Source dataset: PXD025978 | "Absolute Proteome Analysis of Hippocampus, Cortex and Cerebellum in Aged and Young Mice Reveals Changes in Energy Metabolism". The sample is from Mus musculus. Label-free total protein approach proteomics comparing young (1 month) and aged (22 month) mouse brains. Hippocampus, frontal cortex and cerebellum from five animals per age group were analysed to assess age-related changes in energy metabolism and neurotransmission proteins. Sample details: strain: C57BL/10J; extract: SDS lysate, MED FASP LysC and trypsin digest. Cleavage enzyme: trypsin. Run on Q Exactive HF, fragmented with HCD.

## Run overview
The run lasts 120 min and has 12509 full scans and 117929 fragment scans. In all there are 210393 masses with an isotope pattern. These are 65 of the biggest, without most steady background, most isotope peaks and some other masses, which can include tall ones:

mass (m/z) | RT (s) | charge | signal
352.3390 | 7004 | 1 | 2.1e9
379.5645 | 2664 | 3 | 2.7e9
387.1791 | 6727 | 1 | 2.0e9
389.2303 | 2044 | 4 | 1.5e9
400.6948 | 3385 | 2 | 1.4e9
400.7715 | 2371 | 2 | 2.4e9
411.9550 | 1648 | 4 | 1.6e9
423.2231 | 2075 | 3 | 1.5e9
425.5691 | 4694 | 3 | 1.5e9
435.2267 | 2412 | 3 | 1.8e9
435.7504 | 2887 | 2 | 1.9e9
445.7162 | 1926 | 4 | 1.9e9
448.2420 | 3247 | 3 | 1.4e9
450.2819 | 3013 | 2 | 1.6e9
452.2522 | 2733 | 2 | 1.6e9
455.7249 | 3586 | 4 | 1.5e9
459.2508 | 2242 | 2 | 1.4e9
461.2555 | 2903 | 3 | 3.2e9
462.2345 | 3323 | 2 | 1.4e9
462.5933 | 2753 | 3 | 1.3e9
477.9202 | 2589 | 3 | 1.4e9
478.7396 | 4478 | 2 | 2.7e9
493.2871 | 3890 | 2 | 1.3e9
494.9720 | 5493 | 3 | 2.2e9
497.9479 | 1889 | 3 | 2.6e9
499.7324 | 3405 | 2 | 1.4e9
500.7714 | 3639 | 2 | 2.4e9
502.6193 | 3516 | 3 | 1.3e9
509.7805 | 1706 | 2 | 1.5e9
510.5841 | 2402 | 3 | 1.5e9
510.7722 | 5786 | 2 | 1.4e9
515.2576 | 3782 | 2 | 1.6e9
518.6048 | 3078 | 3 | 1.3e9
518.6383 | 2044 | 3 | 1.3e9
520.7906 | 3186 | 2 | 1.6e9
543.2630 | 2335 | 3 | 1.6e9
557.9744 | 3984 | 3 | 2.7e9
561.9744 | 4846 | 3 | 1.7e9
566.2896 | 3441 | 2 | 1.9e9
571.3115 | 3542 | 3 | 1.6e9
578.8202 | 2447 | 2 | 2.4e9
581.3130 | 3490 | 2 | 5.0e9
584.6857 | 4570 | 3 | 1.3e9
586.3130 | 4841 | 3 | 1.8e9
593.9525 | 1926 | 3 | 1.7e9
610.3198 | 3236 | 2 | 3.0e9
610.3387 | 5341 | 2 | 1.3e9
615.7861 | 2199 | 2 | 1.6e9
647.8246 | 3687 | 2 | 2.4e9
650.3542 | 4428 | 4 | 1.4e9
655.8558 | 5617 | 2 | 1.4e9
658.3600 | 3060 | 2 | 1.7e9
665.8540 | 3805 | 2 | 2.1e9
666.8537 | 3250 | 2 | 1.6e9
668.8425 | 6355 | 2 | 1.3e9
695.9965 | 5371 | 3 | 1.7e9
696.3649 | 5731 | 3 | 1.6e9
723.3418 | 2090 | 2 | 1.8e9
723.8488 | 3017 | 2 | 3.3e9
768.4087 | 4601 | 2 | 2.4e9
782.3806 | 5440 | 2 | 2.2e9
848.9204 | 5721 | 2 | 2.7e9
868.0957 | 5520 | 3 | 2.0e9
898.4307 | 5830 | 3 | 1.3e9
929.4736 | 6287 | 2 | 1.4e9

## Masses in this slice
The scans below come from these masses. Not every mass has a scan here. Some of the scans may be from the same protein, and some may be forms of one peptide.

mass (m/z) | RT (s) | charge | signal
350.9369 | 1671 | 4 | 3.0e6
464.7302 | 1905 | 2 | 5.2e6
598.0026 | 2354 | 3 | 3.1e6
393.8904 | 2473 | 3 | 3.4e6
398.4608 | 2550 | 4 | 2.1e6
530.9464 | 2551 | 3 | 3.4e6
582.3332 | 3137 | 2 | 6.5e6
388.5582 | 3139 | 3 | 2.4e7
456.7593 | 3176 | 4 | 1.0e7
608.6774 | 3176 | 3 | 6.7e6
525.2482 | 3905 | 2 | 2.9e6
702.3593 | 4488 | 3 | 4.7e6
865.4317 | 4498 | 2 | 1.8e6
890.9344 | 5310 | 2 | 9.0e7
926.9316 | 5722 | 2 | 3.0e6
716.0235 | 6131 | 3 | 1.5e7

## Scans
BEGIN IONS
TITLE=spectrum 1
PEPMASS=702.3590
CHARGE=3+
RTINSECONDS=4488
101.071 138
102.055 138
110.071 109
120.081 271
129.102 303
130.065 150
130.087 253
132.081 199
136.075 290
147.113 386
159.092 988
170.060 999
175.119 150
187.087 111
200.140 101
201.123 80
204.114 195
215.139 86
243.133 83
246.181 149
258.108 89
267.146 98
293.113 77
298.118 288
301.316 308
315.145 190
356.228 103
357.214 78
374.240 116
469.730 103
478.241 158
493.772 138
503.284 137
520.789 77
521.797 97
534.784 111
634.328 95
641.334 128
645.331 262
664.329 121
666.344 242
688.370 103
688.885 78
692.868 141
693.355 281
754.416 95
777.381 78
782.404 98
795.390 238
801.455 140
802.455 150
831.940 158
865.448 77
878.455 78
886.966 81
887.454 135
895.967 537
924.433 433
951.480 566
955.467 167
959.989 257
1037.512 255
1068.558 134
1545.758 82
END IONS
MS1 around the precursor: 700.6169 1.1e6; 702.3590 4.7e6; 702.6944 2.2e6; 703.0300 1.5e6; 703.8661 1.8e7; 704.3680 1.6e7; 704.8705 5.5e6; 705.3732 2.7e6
Assignment: WQQVRQELLEEYEQVK (99%)
Source protein: Katanin p60 ATPase-containing subunit A-like 1 (Katnal1, Q8K0T4)
Fragment matches: 101.071 is immonium Q, 102.055 is immonium E, 129.102 is y(1)-H2O, 130.087 is y(1)-NH3, 136.075 is immonium Y, 147.113 is y(1), 159.092 is immonium W, 215.139 is internal-EL-CO, 243.133 is internal-EL, 246.181 is y(2), 258.108 is internal-QE, 293.113 is internal-EY, 298.118 is b(2)-NH3, 315.145 is b(2), 356.228 is y(3)-H2O, 357.214 is y(3)-NH3, 374.240 is y(3), 469.730 is b(7)-NH3^2, 478.241 is b(7)^2, 503.284 is y(4), 534.784 is b(8)^2, 666.344 is y(5), 777.381 is y(6)-H2O, 782.404 is y(12)^2, 795.390 is y(6), 831.940 is y(13)^2, 886.966 is y(14)-H2O^2, 887.454 is y(14)-NH3^2, 895.967 is y(14)^2, 924.433 is y(7), 951.480 is y(15)-NH3^2, 955.467 is b(7), 959.989 is y(15)^2, 1037.512 is y(8), 1068.558 is b(8)

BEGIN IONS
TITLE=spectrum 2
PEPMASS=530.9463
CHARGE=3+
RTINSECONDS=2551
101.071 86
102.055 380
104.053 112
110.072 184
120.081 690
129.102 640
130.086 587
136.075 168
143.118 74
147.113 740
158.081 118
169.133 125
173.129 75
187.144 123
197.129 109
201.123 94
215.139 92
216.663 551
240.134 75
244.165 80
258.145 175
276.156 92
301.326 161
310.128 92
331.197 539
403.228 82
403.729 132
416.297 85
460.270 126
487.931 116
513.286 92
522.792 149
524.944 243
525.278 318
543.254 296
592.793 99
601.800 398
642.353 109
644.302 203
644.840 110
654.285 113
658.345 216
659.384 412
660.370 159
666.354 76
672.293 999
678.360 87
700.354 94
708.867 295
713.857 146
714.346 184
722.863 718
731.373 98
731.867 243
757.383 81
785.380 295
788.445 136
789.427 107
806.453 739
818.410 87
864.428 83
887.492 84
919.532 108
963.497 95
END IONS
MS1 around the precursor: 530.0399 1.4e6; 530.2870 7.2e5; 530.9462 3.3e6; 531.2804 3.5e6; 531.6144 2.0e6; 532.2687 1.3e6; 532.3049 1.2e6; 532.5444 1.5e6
Assignment: EREQELFNRIEK (99%)
Source protein: RNA polymerase-associated protein RTF1 homolog (Rtf1, A2AQ19)
Fragment matches: 101.071 is immonium Q, 102.055 is a(1), 120.081 is immonium F, 129.102 is y(1)-H2O, 130.086 is y(1)-NH3, 147.113 is y(1), 258.145 is y(2)-H2O, 276.156 is y(2), 403.729 is y(6)^2, 460.270 is y(7)^2, 487.931 is y(11)^3, 524.944 is precursor-H2O^3, 525.278 is precursor-H2O^3 isotope, 543.254 is b(4), 592.793 is b(9)-H2O^2, 601.800 is b(9)^2, 642.353 is y(5)-NH3, 644.302 is a(5), 654.285 is b(5)-H2O, 658.345 is b(10)^2, 659.384 is y(5), 672.293 is b(5), 713.857 is b(11)-H2O^2, 714.346 is b(11)-NH3^2, 722.863 is b(11)^2, 757.383 is a(6), 785.380 is b(6), 788.445 is y(6)-H2O, 789.427 is y(6)-NH3, 806.453 is y(6), 919.532 is y(7)

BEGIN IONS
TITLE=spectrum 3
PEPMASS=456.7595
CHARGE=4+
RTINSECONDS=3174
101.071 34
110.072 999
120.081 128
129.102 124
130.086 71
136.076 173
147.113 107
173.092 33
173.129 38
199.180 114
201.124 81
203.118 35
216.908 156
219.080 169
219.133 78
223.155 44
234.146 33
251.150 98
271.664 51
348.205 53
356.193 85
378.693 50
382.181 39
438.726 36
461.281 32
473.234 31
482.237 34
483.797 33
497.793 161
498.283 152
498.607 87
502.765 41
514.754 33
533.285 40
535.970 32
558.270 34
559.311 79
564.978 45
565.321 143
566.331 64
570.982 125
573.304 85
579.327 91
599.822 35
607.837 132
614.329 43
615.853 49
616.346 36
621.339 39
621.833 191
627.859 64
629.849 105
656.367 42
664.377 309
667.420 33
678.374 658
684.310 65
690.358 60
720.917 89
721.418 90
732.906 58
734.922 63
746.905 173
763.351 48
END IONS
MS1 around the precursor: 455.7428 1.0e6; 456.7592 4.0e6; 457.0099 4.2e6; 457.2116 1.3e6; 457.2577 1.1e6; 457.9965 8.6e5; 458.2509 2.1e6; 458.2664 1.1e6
Assignment: IIQTRRPEYTPIHLS (99%)
Source protein: Calcipressin-1 (Rcan1, Q9JHG6)
Fragment matches: 101.071 is immonium Q, 110.072 is immonium H, 136.076 is immonium Y, 199.180 is a(2), 201.124 is y(2)-H2O, 219.133 is y(2), 223.155 is internal-IH-CO, 251.150 is internal-IH, 348.205 is internal-PIH, 356.193 is y(3), 497.793 is b(8)^2, 533.285 is y(13)^3, 535.970 is b(13)^3, 566.331 is y(5), 570.982 is y(14)^3, 579.327 is b(9)^2, 621.339 is b(10)-NH3^2, 629.849 is b(10)^2, 678.374 is b(11)^2, 734.922 is b(12)^2

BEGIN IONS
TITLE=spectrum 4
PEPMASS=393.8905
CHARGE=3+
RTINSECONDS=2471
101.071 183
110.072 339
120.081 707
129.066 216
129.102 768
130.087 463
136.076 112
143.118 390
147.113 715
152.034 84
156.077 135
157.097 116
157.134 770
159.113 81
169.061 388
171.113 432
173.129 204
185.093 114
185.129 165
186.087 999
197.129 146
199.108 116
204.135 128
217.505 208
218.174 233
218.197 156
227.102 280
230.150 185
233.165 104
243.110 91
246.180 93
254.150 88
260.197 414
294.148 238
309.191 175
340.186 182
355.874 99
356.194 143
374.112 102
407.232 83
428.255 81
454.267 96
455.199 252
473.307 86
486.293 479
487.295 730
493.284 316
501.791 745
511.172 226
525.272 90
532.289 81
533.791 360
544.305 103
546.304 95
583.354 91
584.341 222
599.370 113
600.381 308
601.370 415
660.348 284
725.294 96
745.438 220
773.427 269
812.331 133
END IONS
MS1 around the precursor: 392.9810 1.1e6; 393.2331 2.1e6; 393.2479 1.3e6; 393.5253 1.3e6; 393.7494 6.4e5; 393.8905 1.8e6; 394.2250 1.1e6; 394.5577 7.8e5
Assignment: IFREVQIM[+15.9949]K (98%)
Source protein: Serine/threonine-protein kinase SIK3 (Sik3, Q6P4S6)
Fragment matches: 101.071 is immonium Q, 120.081 is immonium F, 129.102 is y(1)-H2O, 130.087 is y(1)-NH3, 147.113 is y(1), 230.150 is y(2)-CH4SO, 233.165 is a(2), 294.148 is y(2), 356.194 is y(8)^3, 407.232 is y(3), 501.791 is y(8)-CH4SO^2, 525.272 is y(8)-NH3^2, 533.791 is y(8)^2, 546.304 is b(4), 745.438 is a(6), 773.427 is b(6)

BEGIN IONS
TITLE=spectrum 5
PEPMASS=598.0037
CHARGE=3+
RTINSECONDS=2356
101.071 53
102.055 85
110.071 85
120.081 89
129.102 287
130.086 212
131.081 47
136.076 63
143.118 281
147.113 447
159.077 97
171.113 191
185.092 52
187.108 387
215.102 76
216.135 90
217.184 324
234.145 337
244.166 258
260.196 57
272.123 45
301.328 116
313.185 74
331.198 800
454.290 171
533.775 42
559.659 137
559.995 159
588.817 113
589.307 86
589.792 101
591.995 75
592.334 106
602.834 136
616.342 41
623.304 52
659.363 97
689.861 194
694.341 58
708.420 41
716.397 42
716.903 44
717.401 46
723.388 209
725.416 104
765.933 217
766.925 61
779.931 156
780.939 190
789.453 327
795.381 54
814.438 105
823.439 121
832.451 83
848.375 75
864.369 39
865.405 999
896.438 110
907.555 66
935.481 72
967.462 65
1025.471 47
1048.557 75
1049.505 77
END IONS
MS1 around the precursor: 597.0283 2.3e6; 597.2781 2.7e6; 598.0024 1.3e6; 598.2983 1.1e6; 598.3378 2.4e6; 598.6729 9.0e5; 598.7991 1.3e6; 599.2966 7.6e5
Assignment: DVGAGARGLVGRAHQISK (90%)
Source protein: Katanin p60 ATPase-containing subunit A-like 1 (Katnal1, Q8K0T4)
Fragment matches: 101.071 is immonium Q, 110.071 is immonium H, 129.102 is y(1)-H2O, 130.086 is y(1)-NH3, 147.113 is y(1), 187.108 is a(2), 215.102 is b(2), 216.135 is y(2)-H2O, 234.145 is y(2), 272.123 is b(3), 559.659 is y(17)^3, 559.995 is y(17)^3 isotope, 591.995 is precursor-H2O^3, 592.334 is precursor-NH3^3, 659.363 is b(14)^2, 716.903 is y(14)-NH3^2, 717.401 is y(14)-NH3^2 isotope, 723.388 is b(15)^2, 725.416 is y(14)^2, 779.931 is b(16)^2, 780.939 is y(16)-NH3^2, 789.453 is y(16)^2, 814.438 is b(17)-H2O^2, 823.439 is b(17)^2
Probably co-isolated: GLETTATYDPK, charge 2, m/z 598.30; its peaks: 171.113 is b(2), 244.166 is y(2), 623.304 is y(5), 694.341 is y(6), 795.381 is y(7), 896.438 is y(8), 1025.471 is y(9)

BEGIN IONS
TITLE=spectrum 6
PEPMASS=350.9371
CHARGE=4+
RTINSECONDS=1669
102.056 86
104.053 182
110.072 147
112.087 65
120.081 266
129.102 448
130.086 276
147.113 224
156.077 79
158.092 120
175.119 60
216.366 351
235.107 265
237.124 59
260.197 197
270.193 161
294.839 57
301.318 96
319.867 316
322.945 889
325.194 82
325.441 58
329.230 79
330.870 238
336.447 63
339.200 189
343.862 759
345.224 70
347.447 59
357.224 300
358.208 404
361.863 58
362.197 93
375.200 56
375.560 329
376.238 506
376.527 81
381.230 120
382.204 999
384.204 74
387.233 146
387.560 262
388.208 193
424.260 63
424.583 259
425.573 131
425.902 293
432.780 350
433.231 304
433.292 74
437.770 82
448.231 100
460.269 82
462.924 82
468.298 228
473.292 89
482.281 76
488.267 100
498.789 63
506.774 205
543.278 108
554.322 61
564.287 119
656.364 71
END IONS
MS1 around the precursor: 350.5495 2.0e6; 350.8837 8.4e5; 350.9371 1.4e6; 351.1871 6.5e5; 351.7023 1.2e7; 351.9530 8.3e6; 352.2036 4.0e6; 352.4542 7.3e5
Assignment: RLSMEQICRHK (90%)
Source protein: Serine/threonine-protein kinase SIK3 (Sik3, Q6P4S6)
Fragment matches: 102.056 is immonium E, 104.053 is immonium M, 110.072 is immonium H, 112.087 is immonium R-NH3, 129.102 is y(1)-H2O, 130.086 is y(1)-NH3, 147.113 is y(1), 270.193 is b(2), 329.230 is a(3), 357.224 is b(3), 384.204 is y(6)-NH3^2, 448.231 is y(7)-H2O^2, 460.269 is a(4), 488.267 is b(4), 543.278 is y(4), 656.364 is y(5)

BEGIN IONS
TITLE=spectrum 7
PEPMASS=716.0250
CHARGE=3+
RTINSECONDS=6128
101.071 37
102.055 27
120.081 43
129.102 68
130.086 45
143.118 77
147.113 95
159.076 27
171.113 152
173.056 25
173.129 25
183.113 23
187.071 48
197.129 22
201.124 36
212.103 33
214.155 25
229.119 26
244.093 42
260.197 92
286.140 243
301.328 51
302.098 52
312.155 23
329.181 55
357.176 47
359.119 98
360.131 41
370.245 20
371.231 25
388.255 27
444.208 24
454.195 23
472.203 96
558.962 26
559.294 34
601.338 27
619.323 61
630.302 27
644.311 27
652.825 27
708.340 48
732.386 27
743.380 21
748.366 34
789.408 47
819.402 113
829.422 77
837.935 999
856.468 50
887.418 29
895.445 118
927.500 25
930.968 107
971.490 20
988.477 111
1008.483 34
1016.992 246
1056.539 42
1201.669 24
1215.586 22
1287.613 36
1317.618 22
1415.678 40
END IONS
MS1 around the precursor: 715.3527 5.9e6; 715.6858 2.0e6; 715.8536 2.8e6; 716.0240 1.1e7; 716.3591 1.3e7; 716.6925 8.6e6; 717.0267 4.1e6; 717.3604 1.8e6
Assignment: LGDADPNFDRLIAECQQLK (99%)
Source protein: Serine/threonine-protein kinase SIK3 (Sik3, Q6P4S6)
Fragment matches: 101.071 is immonium Q, 102.055 is immonium E, 120.081 is immonium F, 129.102 is y(1)-H2O, 130.086 is y(1)-NH3, 143.118 is a(2), 147.113 is y(1), 159.076 is internal-DA-CO, 171.113 is b(2), 173.056 is internal-GD, 187.071 is internal-DA, 212.103 is internal-PN, 244.093 is internal-GDA, 260.197 is y(2), 286.140 is b(3), 302.098 is internal-DAD, 329.181 is a(4), 357.176 is b(4), 359.119 is internal-GDAD, 360.131 is internal-CQQ, 370.245 is y(3)-H2O, 371.231 is y(3)-NH3, 388.255 is y(3), 444.208 is a(5), 454.195 is b(5)-H2O, 472.203 is b(5), 601.338 is y(10)^2, 619.323 is y(5), 630.302 is internal-PNFDR, 732.386 is y(12)^2, 743.380 is internal-PNFDRL, 748.366 is y(6), 789.408 is y(13)^2, 819.402 is y(7), 829.422 is y(14)-NH3^2, 837.935 is y(14)^2, 895.445 is y(15)^2, 930.968 is y(16)^2, 988.477 is y(17)^2, 1008.483 is y(18)-NH3^2, 1016.992 is y(18)^2, 1201.669 is y(10)

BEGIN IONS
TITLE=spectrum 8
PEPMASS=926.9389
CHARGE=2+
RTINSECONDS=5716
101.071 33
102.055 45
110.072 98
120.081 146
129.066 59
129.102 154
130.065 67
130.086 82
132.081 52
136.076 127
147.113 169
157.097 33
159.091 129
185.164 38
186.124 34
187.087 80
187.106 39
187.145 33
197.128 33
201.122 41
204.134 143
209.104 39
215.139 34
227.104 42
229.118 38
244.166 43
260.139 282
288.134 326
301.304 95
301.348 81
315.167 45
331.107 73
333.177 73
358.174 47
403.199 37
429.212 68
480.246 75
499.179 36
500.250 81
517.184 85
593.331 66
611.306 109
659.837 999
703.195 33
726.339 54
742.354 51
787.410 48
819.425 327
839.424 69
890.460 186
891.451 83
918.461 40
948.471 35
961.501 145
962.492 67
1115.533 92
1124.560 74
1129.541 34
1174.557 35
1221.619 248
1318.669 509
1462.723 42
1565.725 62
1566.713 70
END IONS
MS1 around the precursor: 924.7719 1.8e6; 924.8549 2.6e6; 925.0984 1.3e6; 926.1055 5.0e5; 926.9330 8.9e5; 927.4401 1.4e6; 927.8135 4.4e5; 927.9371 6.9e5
Assignment: TWCGSPPYAAPELFEGK (90%)
Source protein: Serine/threonine-protein kinase SIK3 (Sik3, Q6P4S6)
Fragment matches: 102.055 is immonium E, 120.081 is immonium F, 129.102 is y(1)-H2O, 130.086 is y(1)-NH3, 136.076 is immonium Y, 147.113 is y(1), 159.091 is immonium W, 186.124 is y(2)-H2O, 187.106 is y(2)-NH3, 204.134 is y(2), 227.104 is internal-PE, 260.139 is a(2), 288.134 is b(2), 315.167 is y(3)-H2O, 333.177 is y(3), 358.174 is internal-PPY, 403.199 is internal-PYAA, 429.212 is internal-PPYA, 480.246 is y(4), 500.250 is internal-PPYAA, 517.184 is b(5)-H2O, 593.331 is y(5), 611.306 is y(11)^2, 659.837 is y(12)^2, 819.425 is y(7), 890.460 is y(8), 961.501 is y(9), 1124.560 is y(10), 1221.619 is y(11), 1318.669 is y(12), 1462.723 is y(14), 1565.725 is y(15)

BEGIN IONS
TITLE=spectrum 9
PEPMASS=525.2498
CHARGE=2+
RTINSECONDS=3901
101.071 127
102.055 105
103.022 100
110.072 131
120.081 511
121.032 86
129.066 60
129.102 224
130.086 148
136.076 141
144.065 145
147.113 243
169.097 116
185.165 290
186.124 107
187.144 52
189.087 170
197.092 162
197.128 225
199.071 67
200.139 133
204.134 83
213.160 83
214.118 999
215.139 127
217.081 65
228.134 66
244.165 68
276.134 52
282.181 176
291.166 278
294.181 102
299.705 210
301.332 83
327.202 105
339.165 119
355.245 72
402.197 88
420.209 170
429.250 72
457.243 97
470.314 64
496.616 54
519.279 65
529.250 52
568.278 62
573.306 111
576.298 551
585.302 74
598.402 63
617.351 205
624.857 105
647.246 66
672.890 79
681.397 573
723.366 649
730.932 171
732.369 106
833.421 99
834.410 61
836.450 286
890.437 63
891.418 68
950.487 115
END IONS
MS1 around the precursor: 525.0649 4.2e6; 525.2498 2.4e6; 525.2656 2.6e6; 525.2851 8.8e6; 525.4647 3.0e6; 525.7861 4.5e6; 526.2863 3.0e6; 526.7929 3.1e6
Assignment: DTTFQYFK (99%)
Source protein: Calcipressin-1 (Rcan1, Q9JHG6)
Fragment matches: 101.071 is immonium Q, 120.081 is immonium F, 129.102 is y(1)-H2O, 130.086 is y(1)-NH3, 136.076 is immonium Y, 147.113 is y(1), 189.087 is a(2), 199.071 is b(2)-H2O, 217.081 is b(2), 294.181 is y(2), 457.243 is y(3), 568.278 is y(4)-NH3, 585.302 is y(4), 732.369 is y(5), 833.421 is y(6)
Probably co-isolated: VNIFGVESGK, charge 2, m/z 525.28; its peaks: 204.134 is y(2), 214.118 is b(2), 291.166 is y(3), 327.202 is b(3), 420.209 is y(4), 519.279 is y(5), 576.298 is y(6), 723.366 is y(7), 836.450 is y(8), 950.487 is y(9)

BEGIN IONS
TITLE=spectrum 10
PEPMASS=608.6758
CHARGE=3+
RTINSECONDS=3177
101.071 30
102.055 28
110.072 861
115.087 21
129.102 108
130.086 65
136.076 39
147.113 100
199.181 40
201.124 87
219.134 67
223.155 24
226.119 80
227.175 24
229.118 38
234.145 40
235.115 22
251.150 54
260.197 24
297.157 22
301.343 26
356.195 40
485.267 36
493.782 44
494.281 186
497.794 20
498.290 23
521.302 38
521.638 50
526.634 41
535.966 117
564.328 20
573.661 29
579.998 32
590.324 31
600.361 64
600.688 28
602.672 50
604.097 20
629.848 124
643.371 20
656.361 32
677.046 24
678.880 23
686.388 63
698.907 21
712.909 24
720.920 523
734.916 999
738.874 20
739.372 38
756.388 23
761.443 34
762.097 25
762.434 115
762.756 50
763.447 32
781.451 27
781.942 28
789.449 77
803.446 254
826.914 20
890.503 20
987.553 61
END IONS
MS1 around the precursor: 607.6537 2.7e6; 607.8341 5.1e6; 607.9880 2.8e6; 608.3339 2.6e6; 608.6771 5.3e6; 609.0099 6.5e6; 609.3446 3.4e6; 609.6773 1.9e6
Same neutral mass as scan 3, in a different charge state and at about the same time. The peaks in common include scan 3's b(8)^2, b(10)^2, b(12)^2, y(2) and y(3).
Assignment: IIQTRRPEYTPIHLS (90%)
Source protein: Calcipressin-1 (Rcan1, Q9JHG6)
Fragment matches: 101.071 is immonium Q, 102.055 is immonium E, 110.072 is immonium H, 136.076 is immonium Y, 199.181 is a(2), 201.124 is y(2)-H2O, 219.134 is y(2), 223.155 is internal-IH-CO, 227.175 is b(2), 251.150 is internal-IH, 356.195 is y(3), 497.794 is b(8)^2, 602.672 is precursor-H2O^3, 629.848 is b(10)^2, 734.916 is b(12)^2, 803.446 is b(13)^2

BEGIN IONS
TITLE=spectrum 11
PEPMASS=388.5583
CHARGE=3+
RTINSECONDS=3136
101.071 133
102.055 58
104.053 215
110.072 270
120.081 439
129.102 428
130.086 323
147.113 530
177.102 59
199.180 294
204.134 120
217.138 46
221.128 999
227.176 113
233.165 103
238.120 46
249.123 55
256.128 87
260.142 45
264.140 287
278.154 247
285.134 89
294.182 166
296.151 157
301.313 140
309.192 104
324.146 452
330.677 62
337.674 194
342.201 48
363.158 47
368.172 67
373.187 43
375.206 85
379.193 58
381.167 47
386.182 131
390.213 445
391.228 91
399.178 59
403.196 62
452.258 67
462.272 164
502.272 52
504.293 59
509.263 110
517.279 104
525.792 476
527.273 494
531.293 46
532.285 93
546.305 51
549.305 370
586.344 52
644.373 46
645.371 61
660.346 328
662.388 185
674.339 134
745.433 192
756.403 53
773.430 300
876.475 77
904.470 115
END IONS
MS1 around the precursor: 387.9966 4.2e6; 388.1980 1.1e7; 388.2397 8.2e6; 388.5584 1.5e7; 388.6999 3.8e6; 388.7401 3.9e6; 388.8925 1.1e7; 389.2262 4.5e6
Against scan 4, this peptide measures about 16.00 Da lighter. Recurring here: that scan's b(4), b(6) and y(1). Shifted by that mass, divided by the ion's charge: scan 4's y(2) to 278.154, y(8)^2 to 525.792.
Assignment: IFREVQIMK (99%)
Source protein: Serine/threonine-protein kinase SIK3 (Sik3, Q6P4S6)
Fragment matches: 101.071 is immonium Q, 102.055 is immonium E, 104.053 is immonium M, 120.081 is immonium F, 129.102 is y(1)-H2O, 130.086 is y(1)-NH3, 147.113 is y(1), 233.165 is a(2), 260.142 is y(2)-H2O, 278.154 is y(2), 373.187 is internal-QIM, 452.258 is y(7)^2, 502.272 is y(4)-NH3, 517.279 is y(8)-NH3^2, 525.792 is y(8)^2, 532.285 is internal-FREV, 546.305 is b(4), 645.371 is b(5), 745.433 is a(6), 756.403 is b(6)-NH3, 773.430 is b(6)

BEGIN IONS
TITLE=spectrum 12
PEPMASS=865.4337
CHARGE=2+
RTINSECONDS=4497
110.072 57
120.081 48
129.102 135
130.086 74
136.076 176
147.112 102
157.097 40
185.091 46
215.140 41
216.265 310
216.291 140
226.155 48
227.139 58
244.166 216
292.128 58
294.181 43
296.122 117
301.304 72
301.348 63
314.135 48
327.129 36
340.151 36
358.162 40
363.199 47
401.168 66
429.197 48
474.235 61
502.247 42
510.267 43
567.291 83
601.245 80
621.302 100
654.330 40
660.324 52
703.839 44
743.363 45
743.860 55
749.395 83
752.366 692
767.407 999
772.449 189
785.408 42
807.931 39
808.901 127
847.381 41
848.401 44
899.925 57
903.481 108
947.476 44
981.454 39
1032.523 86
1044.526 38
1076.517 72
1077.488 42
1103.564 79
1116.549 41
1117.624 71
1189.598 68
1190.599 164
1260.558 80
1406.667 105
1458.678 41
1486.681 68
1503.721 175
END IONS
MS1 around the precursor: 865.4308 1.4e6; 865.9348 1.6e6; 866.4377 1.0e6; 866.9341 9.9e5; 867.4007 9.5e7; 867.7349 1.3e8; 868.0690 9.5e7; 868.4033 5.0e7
Assignment: [+42.0106]-ALPSESAEMPRQFPK (99%)
Source protein: AMP deaminase (Ampd3, A0A1L1SRX2)
Fragment matches: 120.081 is immonium F, 129.102 is y(1)-H2O, 130.086 is y(1)-NH3, 147.112 is y(1), 226.155 is y(2)-H2O, 227.139 is b(2), 244.166 is y(2), 296.122 is internal-PSE-H2O, 314.135 is internal-PSE, 401.168 is internal-PSES, 601.245 is internal-PSESAE, 660.324 is y(11)^2, 703.839 is y(12)^2, 743.363 is y(13)-H2O^2, 743.860 is b(13)^2, 752.366 is y(13)^2, 772.449 is y(6), 808.901 is y(14)^2, 903.481 is y(7), 1032.523 is y(8), 1103.564 is y(9), 1190.599 is y(10), 1406.667 is y(12), 1486.681 is b(13), 1503.721 is y(13)

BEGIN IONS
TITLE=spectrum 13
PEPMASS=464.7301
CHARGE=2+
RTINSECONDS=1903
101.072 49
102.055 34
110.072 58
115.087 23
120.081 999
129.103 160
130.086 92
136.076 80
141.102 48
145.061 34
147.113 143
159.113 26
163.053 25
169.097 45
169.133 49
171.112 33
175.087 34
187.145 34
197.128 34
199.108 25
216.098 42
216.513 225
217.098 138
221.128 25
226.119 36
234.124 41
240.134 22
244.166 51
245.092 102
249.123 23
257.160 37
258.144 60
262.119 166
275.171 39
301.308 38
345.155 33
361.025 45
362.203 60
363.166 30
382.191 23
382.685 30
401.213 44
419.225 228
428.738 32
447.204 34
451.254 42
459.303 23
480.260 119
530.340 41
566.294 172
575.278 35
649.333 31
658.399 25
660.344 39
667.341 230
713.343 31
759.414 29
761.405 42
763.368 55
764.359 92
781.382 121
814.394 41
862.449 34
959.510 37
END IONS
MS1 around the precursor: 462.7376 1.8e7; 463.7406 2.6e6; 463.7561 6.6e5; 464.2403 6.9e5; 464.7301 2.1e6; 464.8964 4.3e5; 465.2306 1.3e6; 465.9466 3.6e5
Assignment: unidentified

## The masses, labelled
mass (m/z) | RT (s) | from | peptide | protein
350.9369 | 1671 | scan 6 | RLSMEQICRHK | Sik3
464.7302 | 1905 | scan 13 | unknown | -
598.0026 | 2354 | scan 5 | DVGAGARGLVGRAHQISK | Katnal1
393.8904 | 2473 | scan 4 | IFREVQIM[+15.9949]K | Sik3
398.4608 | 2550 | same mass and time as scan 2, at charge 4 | EREQELFNRIEK | Rtf1
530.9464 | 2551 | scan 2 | EREQELFNRIEK | Rtf1
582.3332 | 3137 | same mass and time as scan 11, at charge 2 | IFREVQIMK | Sik3
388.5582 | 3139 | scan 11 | IFREVQIMK | Sik3
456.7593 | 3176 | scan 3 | IIQTRRPEYTPIHLS | Rcan1
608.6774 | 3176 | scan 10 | IIQTRRPEYTPIHLS | Rcan1
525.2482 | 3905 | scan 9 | DTTFQYFK | Rcan1
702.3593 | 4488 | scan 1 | WQQVRQELLEEYEQVK | Katnal1
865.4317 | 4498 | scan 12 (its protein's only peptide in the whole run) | [+42.0106]-ALPSESAEMPRQFPK | Ampd3 (rests on one peptide)
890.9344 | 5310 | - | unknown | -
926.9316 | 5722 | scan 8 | TWCGSPPYAAPELFEGK | Sik3
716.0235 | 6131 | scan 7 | LGDADPNFDRLIAECQQLK | Sik3

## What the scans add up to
- Scans 1 and 5: 2 peptides of Katanin p60 ATPase-containing subunit A-like 1 (Katnal1, Q8K0T4). These scans cover residues 52-67 and 126-143 of its 488 residues.
- Scans 3, 9 and 10: 2 peptides of Calcipressin-1 (Rcan1, Q9JHG6). These scans cover residues 95-102 and 237-251 of its 251 residues.
- Scans 4, 6, 7, 8 and 11: 4 peptides of Serine/threonine-protein kinase SIK3 (Sik3, Q6P4S6). These scans cover residues 110-118, 221-237, 305-315 and 319-337 of its 1369 residues.